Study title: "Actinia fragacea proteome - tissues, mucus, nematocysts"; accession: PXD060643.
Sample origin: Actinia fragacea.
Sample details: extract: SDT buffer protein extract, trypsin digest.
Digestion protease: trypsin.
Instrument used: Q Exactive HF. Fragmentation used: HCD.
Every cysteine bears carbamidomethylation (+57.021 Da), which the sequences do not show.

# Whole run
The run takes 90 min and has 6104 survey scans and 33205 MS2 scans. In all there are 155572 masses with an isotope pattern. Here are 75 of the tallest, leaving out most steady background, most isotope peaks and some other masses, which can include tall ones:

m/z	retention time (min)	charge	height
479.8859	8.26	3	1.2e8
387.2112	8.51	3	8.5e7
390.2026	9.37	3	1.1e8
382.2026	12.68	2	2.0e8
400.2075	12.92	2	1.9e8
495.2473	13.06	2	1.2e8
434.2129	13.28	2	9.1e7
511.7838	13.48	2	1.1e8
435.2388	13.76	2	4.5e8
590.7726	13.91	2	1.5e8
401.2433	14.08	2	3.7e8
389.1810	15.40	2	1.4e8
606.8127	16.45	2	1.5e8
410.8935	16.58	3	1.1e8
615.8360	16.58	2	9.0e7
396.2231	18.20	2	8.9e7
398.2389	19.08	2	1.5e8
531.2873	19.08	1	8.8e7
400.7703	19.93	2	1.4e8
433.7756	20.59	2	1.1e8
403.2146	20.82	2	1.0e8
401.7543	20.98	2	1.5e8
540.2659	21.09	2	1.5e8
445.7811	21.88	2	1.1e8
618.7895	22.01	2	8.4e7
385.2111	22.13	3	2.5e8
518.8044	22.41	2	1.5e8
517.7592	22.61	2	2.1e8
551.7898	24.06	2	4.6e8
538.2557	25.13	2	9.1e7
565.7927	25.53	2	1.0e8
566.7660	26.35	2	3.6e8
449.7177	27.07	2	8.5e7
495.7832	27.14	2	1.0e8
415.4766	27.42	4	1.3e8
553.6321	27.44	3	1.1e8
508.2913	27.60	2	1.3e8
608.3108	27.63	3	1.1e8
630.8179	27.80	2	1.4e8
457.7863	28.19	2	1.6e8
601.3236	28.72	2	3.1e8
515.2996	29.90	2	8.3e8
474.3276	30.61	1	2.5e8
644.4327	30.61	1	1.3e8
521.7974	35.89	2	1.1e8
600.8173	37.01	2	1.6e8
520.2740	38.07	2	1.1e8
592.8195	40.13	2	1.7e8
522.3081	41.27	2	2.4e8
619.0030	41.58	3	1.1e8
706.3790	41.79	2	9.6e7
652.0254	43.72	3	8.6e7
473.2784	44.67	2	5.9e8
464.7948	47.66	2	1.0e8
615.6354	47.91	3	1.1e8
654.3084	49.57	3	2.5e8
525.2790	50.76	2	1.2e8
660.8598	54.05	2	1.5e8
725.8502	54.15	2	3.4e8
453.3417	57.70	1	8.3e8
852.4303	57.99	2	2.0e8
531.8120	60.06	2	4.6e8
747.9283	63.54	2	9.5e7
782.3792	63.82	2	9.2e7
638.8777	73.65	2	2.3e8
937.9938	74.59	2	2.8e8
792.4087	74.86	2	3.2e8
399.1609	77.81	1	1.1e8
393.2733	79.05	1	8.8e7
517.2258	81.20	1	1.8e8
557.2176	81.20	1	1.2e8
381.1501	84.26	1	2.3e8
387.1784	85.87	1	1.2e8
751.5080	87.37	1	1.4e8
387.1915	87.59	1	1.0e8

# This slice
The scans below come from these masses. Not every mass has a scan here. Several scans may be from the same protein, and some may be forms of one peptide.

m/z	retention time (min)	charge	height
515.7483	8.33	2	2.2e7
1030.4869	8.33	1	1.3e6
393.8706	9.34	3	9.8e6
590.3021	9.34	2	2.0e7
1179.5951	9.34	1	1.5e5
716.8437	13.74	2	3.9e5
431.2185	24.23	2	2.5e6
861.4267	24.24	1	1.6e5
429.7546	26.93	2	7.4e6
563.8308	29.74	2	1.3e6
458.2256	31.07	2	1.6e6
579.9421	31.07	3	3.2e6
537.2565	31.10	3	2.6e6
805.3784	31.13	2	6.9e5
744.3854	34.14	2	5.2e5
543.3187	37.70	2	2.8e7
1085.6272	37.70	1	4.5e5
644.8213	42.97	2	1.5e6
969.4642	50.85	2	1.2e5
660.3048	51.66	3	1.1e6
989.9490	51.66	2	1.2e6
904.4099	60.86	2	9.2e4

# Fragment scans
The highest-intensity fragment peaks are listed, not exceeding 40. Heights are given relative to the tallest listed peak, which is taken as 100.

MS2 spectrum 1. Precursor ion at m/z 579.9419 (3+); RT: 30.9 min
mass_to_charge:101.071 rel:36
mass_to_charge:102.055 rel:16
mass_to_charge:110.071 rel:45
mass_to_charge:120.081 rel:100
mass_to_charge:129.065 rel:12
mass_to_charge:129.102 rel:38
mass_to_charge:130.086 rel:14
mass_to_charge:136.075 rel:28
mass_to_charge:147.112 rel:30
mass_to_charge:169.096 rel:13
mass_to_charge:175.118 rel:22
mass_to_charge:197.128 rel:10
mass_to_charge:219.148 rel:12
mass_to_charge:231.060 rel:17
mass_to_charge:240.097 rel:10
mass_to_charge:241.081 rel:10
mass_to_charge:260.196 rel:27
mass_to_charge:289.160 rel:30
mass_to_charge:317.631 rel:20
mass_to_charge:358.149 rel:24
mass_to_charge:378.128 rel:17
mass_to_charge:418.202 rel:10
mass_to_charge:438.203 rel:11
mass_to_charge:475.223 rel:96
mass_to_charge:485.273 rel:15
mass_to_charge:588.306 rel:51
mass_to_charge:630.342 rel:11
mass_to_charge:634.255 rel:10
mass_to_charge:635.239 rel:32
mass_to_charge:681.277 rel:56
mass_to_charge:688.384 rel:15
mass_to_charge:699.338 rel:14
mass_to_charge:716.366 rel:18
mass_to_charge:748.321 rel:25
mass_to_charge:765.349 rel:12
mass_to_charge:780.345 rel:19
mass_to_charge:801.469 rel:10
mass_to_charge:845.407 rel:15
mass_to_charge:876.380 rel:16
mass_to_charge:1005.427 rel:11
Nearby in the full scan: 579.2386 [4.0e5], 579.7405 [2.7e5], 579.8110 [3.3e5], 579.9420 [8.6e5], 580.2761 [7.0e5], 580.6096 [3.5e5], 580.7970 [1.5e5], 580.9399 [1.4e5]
Peak assignments: 101.071 [a1], 102.055 [imm. E], 110.071 [imm. H], 175.118 [y1], 289.160 [y3], 317.631 [b6-H2O++], 418.202 [y4], 438.203 [b8-H2O++], 475.223 [y5], 588.306 [y6], 634.255 [b6-H2O], 635.239 [b6-NH3], 699.338 [y7-NH3], 716.366 [y7], 748.321 [b7-NH3], 765.349 [b7], 845.407 [y8], 876.380 [b8-NH3], 1005.427 [b9-NH3]
Hits: {"QGDVHDLQEQLGEGGR": "very strong"}
Source protein: Myosin heavy chain, striated muscle-like isoform X1 (LOC116299520, A0A6P8IE54, Actinia tenebrosa)

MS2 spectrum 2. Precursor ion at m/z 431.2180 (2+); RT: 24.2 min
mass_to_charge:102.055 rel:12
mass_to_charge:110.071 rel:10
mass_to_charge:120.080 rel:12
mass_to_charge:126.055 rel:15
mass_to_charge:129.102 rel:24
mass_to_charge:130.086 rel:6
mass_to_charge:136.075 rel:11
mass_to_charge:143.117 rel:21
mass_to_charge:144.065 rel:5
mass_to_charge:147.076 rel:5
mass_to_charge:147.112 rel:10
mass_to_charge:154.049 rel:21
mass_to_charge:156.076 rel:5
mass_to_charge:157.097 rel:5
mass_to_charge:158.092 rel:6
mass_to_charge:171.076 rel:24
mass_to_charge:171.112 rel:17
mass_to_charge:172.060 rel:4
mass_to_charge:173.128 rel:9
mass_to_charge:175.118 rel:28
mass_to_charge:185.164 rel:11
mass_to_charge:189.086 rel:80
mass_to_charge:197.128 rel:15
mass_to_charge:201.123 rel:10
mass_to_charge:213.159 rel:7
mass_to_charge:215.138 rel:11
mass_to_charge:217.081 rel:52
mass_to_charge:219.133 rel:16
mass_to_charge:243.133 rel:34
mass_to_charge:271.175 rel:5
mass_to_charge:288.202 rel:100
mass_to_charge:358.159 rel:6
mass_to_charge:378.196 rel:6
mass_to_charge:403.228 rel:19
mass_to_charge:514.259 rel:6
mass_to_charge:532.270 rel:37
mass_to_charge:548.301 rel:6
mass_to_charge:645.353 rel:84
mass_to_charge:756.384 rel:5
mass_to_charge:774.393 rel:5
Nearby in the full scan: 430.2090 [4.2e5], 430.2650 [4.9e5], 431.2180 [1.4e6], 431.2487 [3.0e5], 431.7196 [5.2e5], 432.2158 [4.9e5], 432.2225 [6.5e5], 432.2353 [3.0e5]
Peak assignments: 102.055 [imm. E], 158.092 [y1-NH3], 175.118 [y1], 189.086 [a2], 215.138 [internal EL-CO], 217.081 [b2], 243.133 [internal EL], 271.175 [y2-NH3], 288.202 [y2], 358.159 [internal LED], 403.228 [y3], 514.259 [y4-H2O], 532.270 [y4], 645.353 [y5], 756.384 [y6-H2O], 774.393 [y6]
Hits: {"SELEDLR": "very strong"}
Source protein: Myosin heavy chain, striated muscle-like isoform X1 (LOC116299520, A0A6P8IE54, Actinia tenebrosa)

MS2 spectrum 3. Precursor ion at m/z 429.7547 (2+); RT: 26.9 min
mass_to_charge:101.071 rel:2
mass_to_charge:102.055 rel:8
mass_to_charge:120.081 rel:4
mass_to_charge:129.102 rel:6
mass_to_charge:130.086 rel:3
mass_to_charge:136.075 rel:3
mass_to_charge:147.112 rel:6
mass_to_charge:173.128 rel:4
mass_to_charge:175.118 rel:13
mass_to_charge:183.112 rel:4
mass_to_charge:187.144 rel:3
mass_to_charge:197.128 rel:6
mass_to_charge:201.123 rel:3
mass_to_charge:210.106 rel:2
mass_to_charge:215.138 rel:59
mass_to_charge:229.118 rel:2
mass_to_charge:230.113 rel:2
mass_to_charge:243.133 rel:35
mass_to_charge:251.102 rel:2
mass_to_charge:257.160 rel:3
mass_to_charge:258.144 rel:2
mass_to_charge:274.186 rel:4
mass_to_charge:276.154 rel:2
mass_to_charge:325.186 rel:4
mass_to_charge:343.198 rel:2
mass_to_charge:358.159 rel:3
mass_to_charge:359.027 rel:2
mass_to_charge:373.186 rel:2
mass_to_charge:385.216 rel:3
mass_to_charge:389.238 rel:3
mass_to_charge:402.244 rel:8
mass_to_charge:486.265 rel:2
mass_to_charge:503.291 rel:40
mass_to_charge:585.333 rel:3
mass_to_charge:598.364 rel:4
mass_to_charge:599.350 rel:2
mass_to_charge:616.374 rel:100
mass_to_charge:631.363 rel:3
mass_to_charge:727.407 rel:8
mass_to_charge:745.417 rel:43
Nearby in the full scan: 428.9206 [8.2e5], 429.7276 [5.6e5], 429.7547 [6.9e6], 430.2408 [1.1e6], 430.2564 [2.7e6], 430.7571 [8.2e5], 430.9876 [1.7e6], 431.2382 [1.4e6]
Peak assignments: 101.071 [imm. Q], 102.055 [imm. E], 175.118 [y1], 215.138 [a2], 230.113 [internal TQ], 243.133 [b2], 257.160 [y2-NH3], 274.186 [y2], 325.186 [internal LTQ-H2O], 343.198 [internal LTQ], 385.216 [y3-NH3], 402.244 [y3], 486.265 [y4-NH3], 503.291 [y4], 598.364 [y5-H2O], 599.350 [y5-NH3], 616.374 [y5], 727.407 [y6-H2O], 745.417 [y6]
Hits: {"LELTQVR": "very strong"}
Source protein: Myosin heavy chain, striated muscle-like isoform X1 (LOC116299520, A0A6P8IE54, Actinia tenebrosa)

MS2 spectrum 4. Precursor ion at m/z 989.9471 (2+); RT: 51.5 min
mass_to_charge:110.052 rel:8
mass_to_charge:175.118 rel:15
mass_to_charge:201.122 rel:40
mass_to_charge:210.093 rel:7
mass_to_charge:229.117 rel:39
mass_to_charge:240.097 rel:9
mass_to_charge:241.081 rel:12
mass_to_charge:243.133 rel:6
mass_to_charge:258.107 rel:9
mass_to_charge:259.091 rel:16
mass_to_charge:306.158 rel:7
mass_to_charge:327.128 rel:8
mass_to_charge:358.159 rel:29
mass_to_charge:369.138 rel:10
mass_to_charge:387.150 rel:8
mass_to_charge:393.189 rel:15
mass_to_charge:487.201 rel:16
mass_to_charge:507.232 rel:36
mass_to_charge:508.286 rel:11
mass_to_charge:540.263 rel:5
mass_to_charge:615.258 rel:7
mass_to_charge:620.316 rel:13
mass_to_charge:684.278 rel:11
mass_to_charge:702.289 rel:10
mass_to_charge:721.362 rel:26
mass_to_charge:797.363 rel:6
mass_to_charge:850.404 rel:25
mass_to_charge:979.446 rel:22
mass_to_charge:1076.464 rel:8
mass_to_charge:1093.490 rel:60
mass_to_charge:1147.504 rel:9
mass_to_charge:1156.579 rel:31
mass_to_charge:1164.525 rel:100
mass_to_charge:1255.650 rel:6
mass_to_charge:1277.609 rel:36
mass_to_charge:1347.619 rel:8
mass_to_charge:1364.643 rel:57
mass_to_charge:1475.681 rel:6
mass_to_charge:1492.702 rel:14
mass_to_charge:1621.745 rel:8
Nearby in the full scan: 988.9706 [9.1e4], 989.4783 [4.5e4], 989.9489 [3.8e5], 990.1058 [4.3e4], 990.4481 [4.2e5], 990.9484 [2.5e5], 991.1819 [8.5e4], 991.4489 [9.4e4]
Peak assignments: 175.118 [y1], 201.122 [a2], 229.117 [b2], 240.097 [internal EQ-H2O], 241.081 [internal EE-H2O], 243.133 [internal LE], 258.107 [internal EQ], 259.091 [internal EE], 306.158 [y2], 358.159 [b3], 369.138 [internal EEQ-H2O], 387.150 [internal EEQ], 393.189 [y3], 487.201 [b4], 507.232 [y4], 615.258 [b5], 620.316 [y5], 684.278 [b6-H2O], 702.289 [b6], 721.362 [y6], 797.363 [b7-H2O], 850.404 [y7], 979.446 [y8], 1076.464 [y9-NH3], 1093.490 [y9], 1147.504 [y10-NH3], 1164.525 [y10], 1277.609 [y11], 1347.619 [y12-NH3], 1364.643 [y12], 1475.681 [y13-NH3], 1492.702 [y13], 1621.745 [y14]
Hits: {"DLEEQSLANEETINSMR": "strong"}
Source protein: Myosin heavy chain, striated muscle-like isoform X1 (LOC116299520, A0A6P8IE54, Actinia tenebrosa)

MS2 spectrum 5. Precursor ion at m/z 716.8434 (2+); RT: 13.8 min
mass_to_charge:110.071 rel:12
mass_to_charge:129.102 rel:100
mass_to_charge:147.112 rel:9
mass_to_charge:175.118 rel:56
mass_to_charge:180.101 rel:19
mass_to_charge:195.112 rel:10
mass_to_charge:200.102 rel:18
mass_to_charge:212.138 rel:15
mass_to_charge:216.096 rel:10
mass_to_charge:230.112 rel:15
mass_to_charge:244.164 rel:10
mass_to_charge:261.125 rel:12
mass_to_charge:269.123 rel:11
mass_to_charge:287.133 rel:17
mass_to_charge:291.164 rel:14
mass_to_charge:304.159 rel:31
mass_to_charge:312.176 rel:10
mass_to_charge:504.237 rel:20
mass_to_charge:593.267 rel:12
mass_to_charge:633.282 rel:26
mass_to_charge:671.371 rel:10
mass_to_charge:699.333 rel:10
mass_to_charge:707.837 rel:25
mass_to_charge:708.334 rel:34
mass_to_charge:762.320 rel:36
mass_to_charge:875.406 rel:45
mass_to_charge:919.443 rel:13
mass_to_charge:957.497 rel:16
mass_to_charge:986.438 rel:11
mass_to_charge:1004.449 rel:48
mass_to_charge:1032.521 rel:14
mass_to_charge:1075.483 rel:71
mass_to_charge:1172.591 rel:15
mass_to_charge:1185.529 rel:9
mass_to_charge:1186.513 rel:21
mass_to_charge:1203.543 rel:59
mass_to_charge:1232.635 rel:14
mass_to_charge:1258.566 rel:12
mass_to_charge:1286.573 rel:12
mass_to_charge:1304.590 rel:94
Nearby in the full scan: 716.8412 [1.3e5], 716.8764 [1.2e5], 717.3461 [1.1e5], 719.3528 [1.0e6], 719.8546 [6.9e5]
Peak assignments: nothing assigned
Hits: unidentified

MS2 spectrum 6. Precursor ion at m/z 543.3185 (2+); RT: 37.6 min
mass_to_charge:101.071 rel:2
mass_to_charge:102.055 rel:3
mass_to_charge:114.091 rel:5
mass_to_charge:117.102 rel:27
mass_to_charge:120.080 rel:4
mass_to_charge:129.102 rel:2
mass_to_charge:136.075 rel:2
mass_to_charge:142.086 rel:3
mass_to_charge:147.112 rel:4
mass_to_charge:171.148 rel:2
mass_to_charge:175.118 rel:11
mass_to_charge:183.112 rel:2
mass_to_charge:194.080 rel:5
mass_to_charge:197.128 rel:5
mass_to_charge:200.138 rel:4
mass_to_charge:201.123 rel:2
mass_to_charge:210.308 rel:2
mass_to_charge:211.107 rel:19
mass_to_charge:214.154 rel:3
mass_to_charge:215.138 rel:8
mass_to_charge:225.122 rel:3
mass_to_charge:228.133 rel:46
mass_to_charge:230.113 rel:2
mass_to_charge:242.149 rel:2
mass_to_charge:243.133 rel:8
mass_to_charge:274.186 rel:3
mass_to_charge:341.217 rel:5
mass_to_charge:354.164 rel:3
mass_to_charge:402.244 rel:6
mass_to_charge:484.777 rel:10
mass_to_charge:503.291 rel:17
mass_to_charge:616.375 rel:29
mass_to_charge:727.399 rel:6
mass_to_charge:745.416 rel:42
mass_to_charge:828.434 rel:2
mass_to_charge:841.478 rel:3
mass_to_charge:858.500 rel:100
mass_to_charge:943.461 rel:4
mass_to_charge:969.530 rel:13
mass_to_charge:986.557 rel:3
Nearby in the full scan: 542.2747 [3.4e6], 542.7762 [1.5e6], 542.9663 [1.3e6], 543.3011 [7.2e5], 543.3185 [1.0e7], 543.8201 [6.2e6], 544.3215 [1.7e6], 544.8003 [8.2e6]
Compared with scan 3, the neutral mass is about 227.13 Da heavier. The peaks in common include scan 3's y1, y2, y3, y4, y5 and y6.
Peak assignments: 101.071 [imm. Q], 102.055 [imm. E], 175.118 [y1], 197.128 [internal LT-H2O], 200.138 [a2], 211.107 [b2-NH3], 214.154 [internal QL-CO], 215.138 [internal LT], 225.122 [internal LE-H2O], 228.133 [b2], 230.113 [internal TQ], 242.149 [internal QL], 243.133 [internal LE], 274.186 [y2], 341.217 [b3], 402.244 [y3], 484.777 [y8-H2O++], 503.291 [y4], 616.375 [y5], 727.399 [y6-H2O], 745.416 [y6], 841.478 [y7-NH3], 858.500 [y7], 969.530 [y8-NH3], 986.557 [y8]
Hits: {"VQLELTQVR": "very strong"}
Source protein: Myosin heavy chain, striated muscle-like isoform X1 (LOC116299520, A0A6P8IE54, Actinia tenebrosa)

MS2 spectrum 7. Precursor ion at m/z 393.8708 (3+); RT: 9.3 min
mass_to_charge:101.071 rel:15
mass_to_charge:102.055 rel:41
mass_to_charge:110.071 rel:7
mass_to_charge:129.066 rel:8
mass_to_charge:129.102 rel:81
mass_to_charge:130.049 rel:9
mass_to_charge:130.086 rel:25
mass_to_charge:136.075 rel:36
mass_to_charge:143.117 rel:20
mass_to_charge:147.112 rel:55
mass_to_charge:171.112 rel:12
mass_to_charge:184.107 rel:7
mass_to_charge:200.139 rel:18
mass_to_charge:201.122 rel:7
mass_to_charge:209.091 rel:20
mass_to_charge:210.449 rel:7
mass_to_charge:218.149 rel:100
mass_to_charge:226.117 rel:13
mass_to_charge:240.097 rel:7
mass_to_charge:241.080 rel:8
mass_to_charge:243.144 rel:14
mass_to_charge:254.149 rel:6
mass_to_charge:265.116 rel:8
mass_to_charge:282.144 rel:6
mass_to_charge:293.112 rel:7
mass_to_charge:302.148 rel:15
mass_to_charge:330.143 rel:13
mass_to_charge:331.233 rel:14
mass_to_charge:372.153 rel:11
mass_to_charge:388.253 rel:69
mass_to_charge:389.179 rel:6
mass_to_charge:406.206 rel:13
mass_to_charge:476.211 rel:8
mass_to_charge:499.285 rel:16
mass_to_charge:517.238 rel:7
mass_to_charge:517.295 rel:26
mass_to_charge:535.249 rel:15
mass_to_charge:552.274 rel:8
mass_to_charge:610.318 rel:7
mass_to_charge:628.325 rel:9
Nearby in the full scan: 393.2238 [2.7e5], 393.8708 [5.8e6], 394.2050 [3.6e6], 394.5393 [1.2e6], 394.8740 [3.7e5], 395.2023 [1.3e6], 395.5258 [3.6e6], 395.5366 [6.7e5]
Peak assignments: 101.071 [imm. Q], 102.055 [imm. E], 129.102 [y1-H2O], 130.086 [y1-NH3], 136.075 [imm. Y], 143.117 [internal GI-CO], 147.112 [y1], 171.112 [internal GI], 200.139 [y2-H2O], 201.122 [y2-NH3], 218.149 [y2], 226.117 [b2-NH3], 243.144 [b2], 265.116 [internal YE-CO], 293.112 [internal YE], 331.233 [y3], 388.253 [y4], 389.179 [b3-NH3], 406.206 [b3], 499.285 [y5-H2O], 517.238 [b4-H2O], 517.295 [y5], 535.249 [b4], 628.325 [y6-NH3]
Hits: {"NKYEQEGIAK": "very strong"}
Source protein: Myosin heavy chain, striated muscle-like isoform X1 (LOC116299520, A0A6P8IE54, Actinia tenebrosa)

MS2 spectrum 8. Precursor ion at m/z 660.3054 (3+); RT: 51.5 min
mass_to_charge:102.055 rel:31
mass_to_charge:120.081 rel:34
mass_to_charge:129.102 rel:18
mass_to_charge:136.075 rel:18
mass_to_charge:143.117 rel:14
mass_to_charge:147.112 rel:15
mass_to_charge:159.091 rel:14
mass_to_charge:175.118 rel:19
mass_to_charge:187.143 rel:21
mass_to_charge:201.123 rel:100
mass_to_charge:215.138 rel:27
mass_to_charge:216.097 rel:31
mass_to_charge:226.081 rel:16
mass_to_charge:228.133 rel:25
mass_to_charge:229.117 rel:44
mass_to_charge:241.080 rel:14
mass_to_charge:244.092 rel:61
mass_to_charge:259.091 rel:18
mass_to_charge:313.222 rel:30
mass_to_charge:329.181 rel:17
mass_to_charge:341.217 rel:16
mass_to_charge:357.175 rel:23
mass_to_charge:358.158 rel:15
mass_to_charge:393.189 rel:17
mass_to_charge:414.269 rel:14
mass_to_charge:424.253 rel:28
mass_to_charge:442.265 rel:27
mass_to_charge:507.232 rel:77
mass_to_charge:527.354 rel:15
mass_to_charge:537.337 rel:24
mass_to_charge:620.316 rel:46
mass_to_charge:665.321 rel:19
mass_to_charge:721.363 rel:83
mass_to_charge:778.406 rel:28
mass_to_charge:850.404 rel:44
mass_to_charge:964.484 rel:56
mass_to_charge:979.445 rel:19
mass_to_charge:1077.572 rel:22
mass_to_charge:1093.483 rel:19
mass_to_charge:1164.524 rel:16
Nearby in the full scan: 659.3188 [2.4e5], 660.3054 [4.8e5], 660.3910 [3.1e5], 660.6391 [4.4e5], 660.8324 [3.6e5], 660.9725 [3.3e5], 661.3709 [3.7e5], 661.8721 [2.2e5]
Same neutral mass as scan 4, in a different charge state and at about the same time. Shared peaks include that scan's y3, y4, y5, y6, y7, y8, y9 and y10.
Peak assignments: 102.055 [imm. E], 175.118 [y1], 187.143 [internal TI-CO], 201.123 [a2], 215.138 [internal TI], 216.097 [internal QS], 226.081 [internal NE-H2O], 228.133 [internal IN], 229.117 [b2], 241.080 [internal EE-H2O], 244.092 [internal NE], 259.091 [internal EE], 329.181 [internal QSL], 358.158 [b3], 393.189 [y3], 507.232 [y4], 620.316 [y5], 721.363 [y6], 850.404 [y7], 979.445 [y8], 1093.483 [y9], 1164.524 [y10]
Hits: {"DLEEQSLANEETINSMR": "very strong"}
Source protein: Myosin heavy chain, striated muscle-like isoform X1 (LOC116299520, A0A6P8IE54, Actinia tenebrosa)

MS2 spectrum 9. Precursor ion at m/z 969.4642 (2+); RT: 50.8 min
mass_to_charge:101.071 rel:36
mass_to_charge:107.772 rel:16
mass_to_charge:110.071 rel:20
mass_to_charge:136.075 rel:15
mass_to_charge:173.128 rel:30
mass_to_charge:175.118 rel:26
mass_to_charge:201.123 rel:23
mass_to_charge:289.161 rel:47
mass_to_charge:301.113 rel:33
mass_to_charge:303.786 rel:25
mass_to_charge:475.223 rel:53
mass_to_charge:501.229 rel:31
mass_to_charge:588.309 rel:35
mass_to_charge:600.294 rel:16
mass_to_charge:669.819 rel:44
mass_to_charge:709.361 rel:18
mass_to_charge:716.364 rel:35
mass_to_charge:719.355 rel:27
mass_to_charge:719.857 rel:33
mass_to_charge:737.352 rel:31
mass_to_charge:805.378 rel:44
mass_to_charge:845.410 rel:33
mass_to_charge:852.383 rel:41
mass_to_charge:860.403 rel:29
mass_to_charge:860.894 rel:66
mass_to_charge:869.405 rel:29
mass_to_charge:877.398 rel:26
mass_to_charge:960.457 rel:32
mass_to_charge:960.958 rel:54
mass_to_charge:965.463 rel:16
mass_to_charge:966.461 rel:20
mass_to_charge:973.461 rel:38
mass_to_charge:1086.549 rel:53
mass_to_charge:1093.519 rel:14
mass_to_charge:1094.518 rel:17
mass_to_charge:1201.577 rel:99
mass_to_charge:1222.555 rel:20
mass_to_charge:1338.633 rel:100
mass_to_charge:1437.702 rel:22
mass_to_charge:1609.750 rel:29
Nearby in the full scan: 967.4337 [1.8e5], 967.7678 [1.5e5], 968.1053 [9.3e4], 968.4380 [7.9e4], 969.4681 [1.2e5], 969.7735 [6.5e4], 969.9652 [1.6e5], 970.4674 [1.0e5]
Against scan 1, this peptide measures about 200.11 Da heavier. Recurring here: that scan's y1, y3, y5, y6, y7 and y8. Moved by the same mass: scan 1's b7 to 965.463 (b9 here).
Peak assignments: 101.071 [imm. Q], 110.071 [imm. H], 173.128 [a2], 175.118 [y1], 201.123 [b2], 289.161 [y3], 301.113 [internal QGD], 475.223 [y5], 501.229 [b5], 588.309 [y6], 600.294 [b6], 669.819 [y12++], 709.361 [a7], 716.364 [y7], 719.355 [y13++], 719.857 [y13++ M+1], 737.352 [b7], 805.378 [y15++], 845.410 [y8], 852.383 [b8], 860.403 [y16-H2O++], 860.894 [y16-NH3++], 869.405 [y16++], 960.457 [precursor-H2O++], 960.958 [precursor-NH3++], 965.463 [b9], 973.461 [y9], 1086.549 [y10], 1093.519 [b10], 1094.518 [b10 M+1], 1201.577 [y11], 1222.555 [b11], 1338.633 [y12], 1437.702 [y13], 1609.750 [y15]
Hits: {"SLQGDVHDLQEQLGEGGR": "very strong"}
Source protein: Myosin heavy chain, striated muscle-like isoform X1 (LOC116299520, A0A6P8IE54, Actinia tenebrosa)

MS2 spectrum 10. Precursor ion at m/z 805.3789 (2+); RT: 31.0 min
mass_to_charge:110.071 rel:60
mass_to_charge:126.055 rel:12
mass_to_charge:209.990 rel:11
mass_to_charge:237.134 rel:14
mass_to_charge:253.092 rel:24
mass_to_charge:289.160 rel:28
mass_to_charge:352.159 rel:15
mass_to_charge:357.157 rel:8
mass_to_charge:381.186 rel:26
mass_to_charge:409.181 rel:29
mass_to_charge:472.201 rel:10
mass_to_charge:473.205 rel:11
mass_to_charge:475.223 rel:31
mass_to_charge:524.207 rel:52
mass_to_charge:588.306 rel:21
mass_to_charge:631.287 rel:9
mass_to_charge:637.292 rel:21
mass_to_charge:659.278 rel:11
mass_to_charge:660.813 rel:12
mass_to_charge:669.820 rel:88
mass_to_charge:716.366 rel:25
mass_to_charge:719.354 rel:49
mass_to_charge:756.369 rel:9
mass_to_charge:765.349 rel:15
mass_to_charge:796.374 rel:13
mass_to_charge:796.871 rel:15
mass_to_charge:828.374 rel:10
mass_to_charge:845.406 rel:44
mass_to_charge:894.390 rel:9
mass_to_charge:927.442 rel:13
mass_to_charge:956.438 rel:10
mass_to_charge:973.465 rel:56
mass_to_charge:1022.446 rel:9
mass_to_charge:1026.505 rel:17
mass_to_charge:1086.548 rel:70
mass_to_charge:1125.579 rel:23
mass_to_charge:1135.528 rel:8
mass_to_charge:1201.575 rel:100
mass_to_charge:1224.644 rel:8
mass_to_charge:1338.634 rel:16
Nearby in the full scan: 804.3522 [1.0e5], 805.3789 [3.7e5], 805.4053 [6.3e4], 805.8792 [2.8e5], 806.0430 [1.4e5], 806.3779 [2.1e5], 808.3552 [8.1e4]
Against scan 1, this peptide measures about 128.06 Da lighter. Recurring here: that scan's y3, y5, y6, y7 and y8. Moved by the same mass: that scan's b7 to 637.292 (b6 here).
Peak assignments: 110.071 [imm. H], 237.134 [internal VH], 253.092 [internal HD], 289.160 [y3], 352.159 [internal DVH], 381.186 [a4], 409.181 [b4], 475.223 [y5], 524.207 [b5], 588.306 [y6], 637.292 [b6], 660.813 [y12-H2O++], 669.820 [y12++], 716.366 [y7], 719.354 [y13++], 765.349 [b7], 796.374 [precursor-H2O++], 796.871 [precursor-NH3++], 828.374 [y8-NH3], 845.406 [y8], 894.390 [b8], 956.438 [y9-NH3], 973.465 [y9], 1022.446 [b9], 1086.548 [y10], 1135.528 [b10], 1201.575 [y11], 1338.634 [y12]
Hits: {"GDVHDLQEQLGEGGR": "very strong"}
Source protein: Myosin heavy chain, striated muscle-like isoform X1 (LOC116299520, A0A6P8IE54, Actinia tenebrosa)

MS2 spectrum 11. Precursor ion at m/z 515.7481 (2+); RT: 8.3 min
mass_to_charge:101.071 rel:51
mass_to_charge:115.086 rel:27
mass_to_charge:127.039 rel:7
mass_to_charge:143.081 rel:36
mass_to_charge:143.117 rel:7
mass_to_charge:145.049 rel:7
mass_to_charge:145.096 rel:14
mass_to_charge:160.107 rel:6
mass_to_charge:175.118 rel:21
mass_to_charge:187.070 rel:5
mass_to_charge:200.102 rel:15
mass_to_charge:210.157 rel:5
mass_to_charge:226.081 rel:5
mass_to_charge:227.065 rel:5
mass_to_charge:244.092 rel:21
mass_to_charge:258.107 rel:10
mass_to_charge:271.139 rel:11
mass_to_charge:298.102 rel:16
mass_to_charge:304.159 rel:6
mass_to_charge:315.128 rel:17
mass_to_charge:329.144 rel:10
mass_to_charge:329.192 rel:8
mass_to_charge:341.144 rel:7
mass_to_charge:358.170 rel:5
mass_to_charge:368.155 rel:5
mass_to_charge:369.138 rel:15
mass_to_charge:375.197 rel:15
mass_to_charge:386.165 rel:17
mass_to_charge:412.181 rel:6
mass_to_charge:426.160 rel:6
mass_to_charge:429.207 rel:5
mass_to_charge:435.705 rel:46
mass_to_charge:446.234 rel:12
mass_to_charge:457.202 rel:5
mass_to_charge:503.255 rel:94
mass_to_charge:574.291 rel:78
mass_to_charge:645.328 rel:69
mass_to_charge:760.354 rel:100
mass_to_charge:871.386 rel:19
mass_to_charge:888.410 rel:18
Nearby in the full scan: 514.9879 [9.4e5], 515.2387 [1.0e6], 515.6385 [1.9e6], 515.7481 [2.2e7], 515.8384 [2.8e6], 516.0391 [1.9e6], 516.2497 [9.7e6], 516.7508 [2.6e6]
Peak assignments: 101.071 [imm. Q], 115.086 [a2], 143.081 [b2], 175.118 [y1], 187.070 [internal DA], 200.102 [internal AQ], 244.092 [internal QD], 258.107 [internal DAA], 271.139 [b3], 304.159 [y2], 315.128 [internal AQD], 329.144 [internal GAAE], 358.170 [y3-NH3], 368.155 [b4-H2O], 369.138 [b4-NH3], 375.197 [y3], 386.165 [b4], 429.207 [y4-NH3], 435.705 [y9-H2O++], 446.234 [y4], 457.202 [b5], 503.255 [y5], 574.291 [y6], 645.328 [y7], 760.354 [y8], 871.386 [y9-NH3], 888.410 [y9]
Hits: {"AAQDAAGAAER": "very strong"}
Source protein: Myosin heavy chain, striated muscle-like isoform X1 (LOC116299520, A0A6P8IE54, Actinia tenebrosa)

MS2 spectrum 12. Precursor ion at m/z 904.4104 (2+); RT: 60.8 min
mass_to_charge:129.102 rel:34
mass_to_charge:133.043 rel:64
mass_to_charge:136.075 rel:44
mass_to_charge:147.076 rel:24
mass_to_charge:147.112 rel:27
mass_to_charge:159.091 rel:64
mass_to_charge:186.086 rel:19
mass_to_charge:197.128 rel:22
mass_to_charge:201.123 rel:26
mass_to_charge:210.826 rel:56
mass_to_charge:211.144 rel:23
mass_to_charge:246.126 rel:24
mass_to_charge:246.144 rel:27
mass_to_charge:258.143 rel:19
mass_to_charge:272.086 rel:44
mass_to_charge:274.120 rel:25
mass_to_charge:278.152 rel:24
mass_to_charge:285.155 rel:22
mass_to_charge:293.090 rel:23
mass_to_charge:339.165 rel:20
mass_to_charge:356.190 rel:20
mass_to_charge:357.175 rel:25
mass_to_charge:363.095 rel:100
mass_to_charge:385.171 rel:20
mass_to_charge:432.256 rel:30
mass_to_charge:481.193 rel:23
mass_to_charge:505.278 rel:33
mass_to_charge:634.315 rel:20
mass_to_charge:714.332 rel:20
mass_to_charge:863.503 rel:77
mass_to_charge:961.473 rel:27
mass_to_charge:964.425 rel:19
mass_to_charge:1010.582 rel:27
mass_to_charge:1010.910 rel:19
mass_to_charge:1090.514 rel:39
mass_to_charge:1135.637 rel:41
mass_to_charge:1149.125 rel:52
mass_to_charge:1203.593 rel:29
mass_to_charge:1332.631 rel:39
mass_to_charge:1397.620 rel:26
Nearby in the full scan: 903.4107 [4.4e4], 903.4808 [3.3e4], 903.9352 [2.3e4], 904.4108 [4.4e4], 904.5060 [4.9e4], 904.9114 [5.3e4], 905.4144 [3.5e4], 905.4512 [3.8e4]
Peak assignments: 129.102 [y1-H2O], 133.043 [imm. C(cam)], 147.112 [y1], 278.152 [y2], 339.165 [internal LEN-H2O], 357.175 [internal LEN], 363.095 [b3], 505.278 [y4], 634.315 [y5], 961.473 [y8], 1090.514 [y9], 1203.593 [y10], 1332.631 [y11]
Hits: {"SDCIELENNVENLMK": "very strong"}
Source protein: Myosin heavy chain, striated muscle-like isoform X1 (LOC116299520, A0A6P8IE54, Actinia tenebrosa)

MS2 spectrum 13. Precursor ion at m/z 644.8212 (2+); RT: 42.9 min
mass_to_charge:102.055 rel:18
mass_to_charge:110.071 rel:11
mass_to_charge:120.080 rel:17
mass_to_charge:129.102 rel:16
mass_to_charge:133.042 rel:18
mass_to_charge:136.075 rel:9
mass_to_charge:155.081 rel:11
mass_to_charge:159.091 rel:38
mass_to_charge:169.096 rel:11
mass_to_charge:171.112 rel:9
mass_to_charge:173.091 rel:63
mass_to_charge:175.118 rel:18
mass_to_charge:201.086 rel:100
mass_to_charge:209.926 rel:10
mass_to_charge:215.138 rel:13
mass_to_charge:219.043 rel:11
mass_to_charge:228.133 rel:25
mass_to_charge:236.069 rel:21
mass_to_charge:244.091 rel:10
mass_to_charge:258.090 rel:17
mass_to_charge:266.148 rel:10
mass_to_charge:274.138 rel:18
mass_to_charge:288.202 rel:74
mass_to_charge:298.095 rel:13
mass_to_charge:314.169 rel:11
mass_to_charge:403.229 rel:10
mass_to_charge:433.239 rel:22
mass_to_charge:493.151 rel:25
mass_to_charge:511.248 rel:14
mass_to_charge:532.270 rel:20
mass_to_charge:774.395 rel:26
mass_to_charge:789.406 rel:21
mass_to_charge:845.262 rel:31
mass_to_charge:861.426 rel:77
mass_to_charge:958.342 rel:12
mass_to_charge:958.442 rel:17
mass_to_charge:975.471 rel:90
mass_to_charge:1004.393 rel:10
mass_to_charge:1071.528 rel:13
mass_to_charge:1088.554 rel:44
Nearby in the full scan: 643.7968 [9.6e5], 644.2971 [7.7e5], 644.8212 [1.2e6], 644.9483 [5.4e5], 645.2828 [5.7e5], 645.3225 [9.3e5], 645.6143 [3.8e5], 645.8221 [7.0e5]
Compared with scan 2, the neutral mass is about 427.21 Da heavier. Shared peaks include that scan's y1, y2, y3, y4 and y6.
Peak assignments: 102.055 [imm. E], 173.091 [a2], 175.118 [y1], 201.086 [b2], 228.133 [internal LN], 288.202 [y2], 314.169 [b3], 403.229 [y3], 532.270 [y4], 774.395 [y6], 861.426 [y7], 958.442 [y8-NH3], 975.471 [y8], 1071.528 [y9-NH3], 1088.554 [y9]
Hits: {"AELNSELEDLR": "very strong"}
Source protein: Myosin heavy chain, striated muscle-like isoform X1 (LOC116299520, A0A6P8IE54, Actinia tenebrosa)

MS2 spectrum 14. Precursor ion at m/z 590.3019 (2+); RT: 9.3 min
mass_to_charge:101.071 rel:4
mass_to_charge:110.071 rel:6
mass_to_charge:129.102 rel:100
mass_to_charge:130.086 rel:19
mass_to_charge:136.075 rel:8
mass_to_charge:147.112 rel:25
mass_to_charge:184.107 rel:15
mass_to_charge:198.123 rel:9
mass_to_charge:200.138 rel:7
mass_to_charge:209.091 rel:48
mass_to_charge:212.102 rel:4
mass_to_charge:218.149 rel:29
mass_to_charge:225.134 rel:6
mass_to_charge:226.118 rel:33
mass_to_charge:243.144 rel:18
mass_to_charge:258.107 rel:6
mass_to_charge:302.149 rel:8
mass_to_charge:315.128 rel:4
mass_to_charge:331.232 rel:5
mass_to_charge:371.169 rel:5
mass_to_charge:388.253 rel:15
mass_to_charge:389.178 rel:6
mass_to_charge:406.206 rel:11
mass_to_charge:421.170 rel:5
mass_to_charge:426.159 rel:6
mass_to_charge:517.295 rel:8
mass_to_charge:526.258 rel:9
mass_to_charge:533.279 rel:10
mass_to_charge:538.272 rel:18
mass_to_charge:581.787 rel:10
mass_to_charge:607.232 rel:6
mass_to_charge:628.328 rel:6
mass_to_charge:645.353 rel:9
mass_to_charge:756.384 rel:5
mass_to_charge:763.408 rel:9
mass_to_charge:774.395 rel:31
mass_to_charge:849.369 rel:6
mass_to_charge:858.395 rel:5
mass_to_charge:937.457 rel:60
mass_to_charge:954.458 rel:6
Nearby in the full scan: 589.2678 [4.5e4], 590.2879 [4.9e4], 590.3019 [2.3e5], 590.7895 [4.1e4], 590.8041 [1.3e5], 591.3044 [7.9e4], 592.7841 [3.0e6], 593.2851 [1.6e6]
Same neutral mass as scan 7, at another charge and at about the same time. Recurring here: that scan's b2, b3, y1, y2, y3, y4 and y5.
Peak assignments: 101.071 [imm. Q], 129.102 [y1-H2O], 130.086 [y1-NH3], 136.075 [imm. Y], 147.112 [y1], 200.138 [y2-H2O], 218.149 [y2], 225.134 [b2-H2O], 226.118 [b2-NH3], 243.144 [b2], 258.107 [internal EQ], 315.128 [internal QEG], 331.232 [y3], 388.253 [y4], 389.178 [b3-NH3], 406.206 [b3], 421.170 [internal YEQ], 517.295 [y5], 533.279 [y9++], 581.787 [precursor-NH3++], 628.328 [y6-NH3], 645.353 [y6], 756.384 [y7-H2O], 774.395 [y7], 849.369 [b7], 937.457 [y8]
Hits: {"NKYEQEGIAK": "very strong"}
Source protein: Myosin heavy chain, striated muscle-like isoform X1 (LOC116299520, A0A6P8IE54, Actinia tenebrosa)

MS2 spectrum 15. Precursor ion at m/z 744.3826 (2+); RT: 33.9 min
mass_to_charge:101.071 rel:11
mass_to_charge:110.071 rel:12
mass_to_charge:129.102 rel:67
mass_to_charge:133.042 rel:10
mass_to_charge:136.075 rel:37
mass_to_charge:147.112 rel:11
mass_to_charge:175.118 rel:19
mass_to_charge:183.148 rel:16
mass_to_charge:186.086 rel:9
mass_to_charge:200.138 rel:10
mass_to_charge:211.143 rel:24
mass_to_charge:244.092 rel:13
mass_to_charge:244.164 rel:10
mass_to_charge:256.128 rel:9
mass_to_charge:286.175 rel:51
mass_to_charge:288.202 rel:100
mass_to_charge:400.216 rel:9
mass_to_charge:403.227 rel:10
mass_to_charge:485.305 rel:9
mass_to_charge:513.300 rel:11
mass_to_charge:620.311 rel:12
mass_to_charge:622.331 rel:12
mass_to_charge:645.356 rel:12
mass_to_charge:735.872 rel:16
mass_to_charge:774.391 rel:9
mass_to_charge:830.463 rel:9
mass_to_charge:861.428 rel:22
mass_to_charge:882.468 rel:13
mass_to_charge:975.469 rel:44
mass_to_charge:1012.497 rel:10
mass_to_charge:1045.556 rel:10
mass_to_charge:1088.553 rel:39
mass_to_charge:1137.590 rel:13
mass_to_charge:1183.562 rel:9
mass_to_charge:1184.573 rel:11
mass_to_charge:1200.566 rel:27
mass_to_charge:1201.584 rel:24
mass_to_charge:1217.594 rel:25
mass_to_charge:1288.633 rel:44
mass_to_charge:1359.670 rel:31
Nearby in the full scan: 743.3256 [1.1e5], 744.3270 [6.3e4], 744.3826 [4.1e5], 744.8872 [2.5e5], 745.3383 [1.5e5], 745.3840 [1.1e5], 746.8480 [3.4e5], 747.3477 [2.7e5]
Relative to scan 13, the neutral mass is about 199.12 Da heavier. Shared peaks include scan 13's y1, y2, y3, y6, y7, y8 and y9. Moved by the same mass: that scan's b2 to 400.216 (b4 here), b3 to 513.300 (b5 here).
Peak assignments: 175.118 [y1], 200.138 [b2], 288.202 [y2], 400.216 [b4], 403.227 [y3], 485.305 [a5], 513.300 [b5], 645.356 [y5], 735.872 [precursor-NH3++], 774.391 [y6], 861.428 [y7], 975.469 [y8], 1088.553 [y9], 1200.566 [b11], 1217.594 [y10], 1288.633 [y11], 1359.670 [y12]
Hits: {"KAAELNSELEDLR": "strong"}
Source protein: Myosin heavy chain, striated muscle-like isoform X1 (LOC116299520, A0A6P8IE54, Actinia tenebrosa)

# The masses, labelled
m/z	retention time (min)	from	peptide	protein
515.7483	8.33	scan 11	AAQDAAGAAER	Myosin heavy chain, striated muscle-like isoform X1 (A0A6P8IE54)
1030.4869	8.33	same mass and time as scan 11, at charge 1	AAQDAAGAAER	Myosin heavy chain, striated muscle-like isoform X1 (A0A6P8IE54)
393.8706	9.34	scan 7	NKYEQEGIAK	Myosin heavy chain, striated muscle-like isoform X1 (A0A6P8IE54)
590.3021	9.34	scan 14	NKYEQEGIAK	Myosin heavy chain, striated muscle-like isoform X1 (A0A6P8IE54)
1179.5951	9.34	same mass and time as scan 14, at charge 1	NKYEQEGIAK	Myosin heavy chain, striated muscle-like isoform X1 (A0A6P8IE54)
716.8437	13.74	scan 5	unknown	-
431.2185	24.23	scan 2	SELEDLR	Myosin heavy chain, striated muscle-like isoform X1 (A0A6P8IE54)
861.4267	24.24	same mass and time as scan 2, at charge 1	SELEDLR	Myosin heavy chain, striated muscle-like isoform X1 (A0A6P8IE54)
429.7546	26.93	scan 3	LELTQVR	Myosin heavy chain, striated muscle-like isoform X1 (A0A6P8IE54)
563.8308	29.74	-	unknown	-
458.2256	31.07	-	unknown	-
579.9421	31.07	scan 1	QGDVHDLQEQLGEGGR	Myosin heavy chain, striated muscle-like isoform X1 (A0A6P8IE54)
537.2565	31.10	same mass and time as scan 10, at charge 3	GDVHDLQEQLGEGGR	Myosin heavy chain, striated muscle-like isoform X1 (A0A6P8IE54)
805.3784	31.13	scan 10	GDVHDLQEQLGEGGR	Myosin heavy chain, striated muscle-like isoform X1 (A0A6P8IE54)
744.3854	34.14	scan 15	KAAELNSELEDLR	Myosin heavy chain, striated muscle-like isoform X1 (A0A6P8IE54)
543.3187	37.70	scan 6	VQLELTQVR	Myosin heavy chain, striated muscle-like isoform X1 (A0A6P8IE54)
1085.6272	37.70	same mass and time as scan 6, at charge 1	VQLELTQVR	Myosin heavy chain, striated muscle-like isoform X1 (A0A6P8IE54)
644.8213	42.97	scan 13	AELNSELEDLR	Myosin heavy chain, striated muscle-like isoform X1 (A0A6P8IE54)
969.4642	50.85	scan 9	SLQGDVHDLQEQLGEGGR	Myosin heavy chain, striated muscle-like isoform X1 (A0A6P8IE54)
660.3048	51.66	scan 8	DLEEQSLANEETINSMR	Myosin heavy chain, striated muscle-like isoform X1 (A0A6P8IE54)
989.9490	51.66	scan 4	DLEEQSLANEETINSMR	Myosin heavy chain, striated muscle-like isoform X1 (A0A6P8IE54)
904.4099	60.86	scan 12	SDCIELENNVENLMK	Myosin heavy chain, striated muscle-like isoform X1 (A0A6P8IE54)

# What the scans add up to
- Scans 1, 2, 3, 4, 6, 7, 8, 9, 10, 11, 12, 13, 14 and 15: 12 peptides of Myosin heavy chain, striated muscle-like isoform X1 (LOC116299520, A0A6P8IE54, Actinia tenebrosa). These scans cover residues 1167-1183, 1363-1372, 1494-1511, 1551-1559, 1610-1624, 1667-1679 and 1761-1771 of its 1948 residues.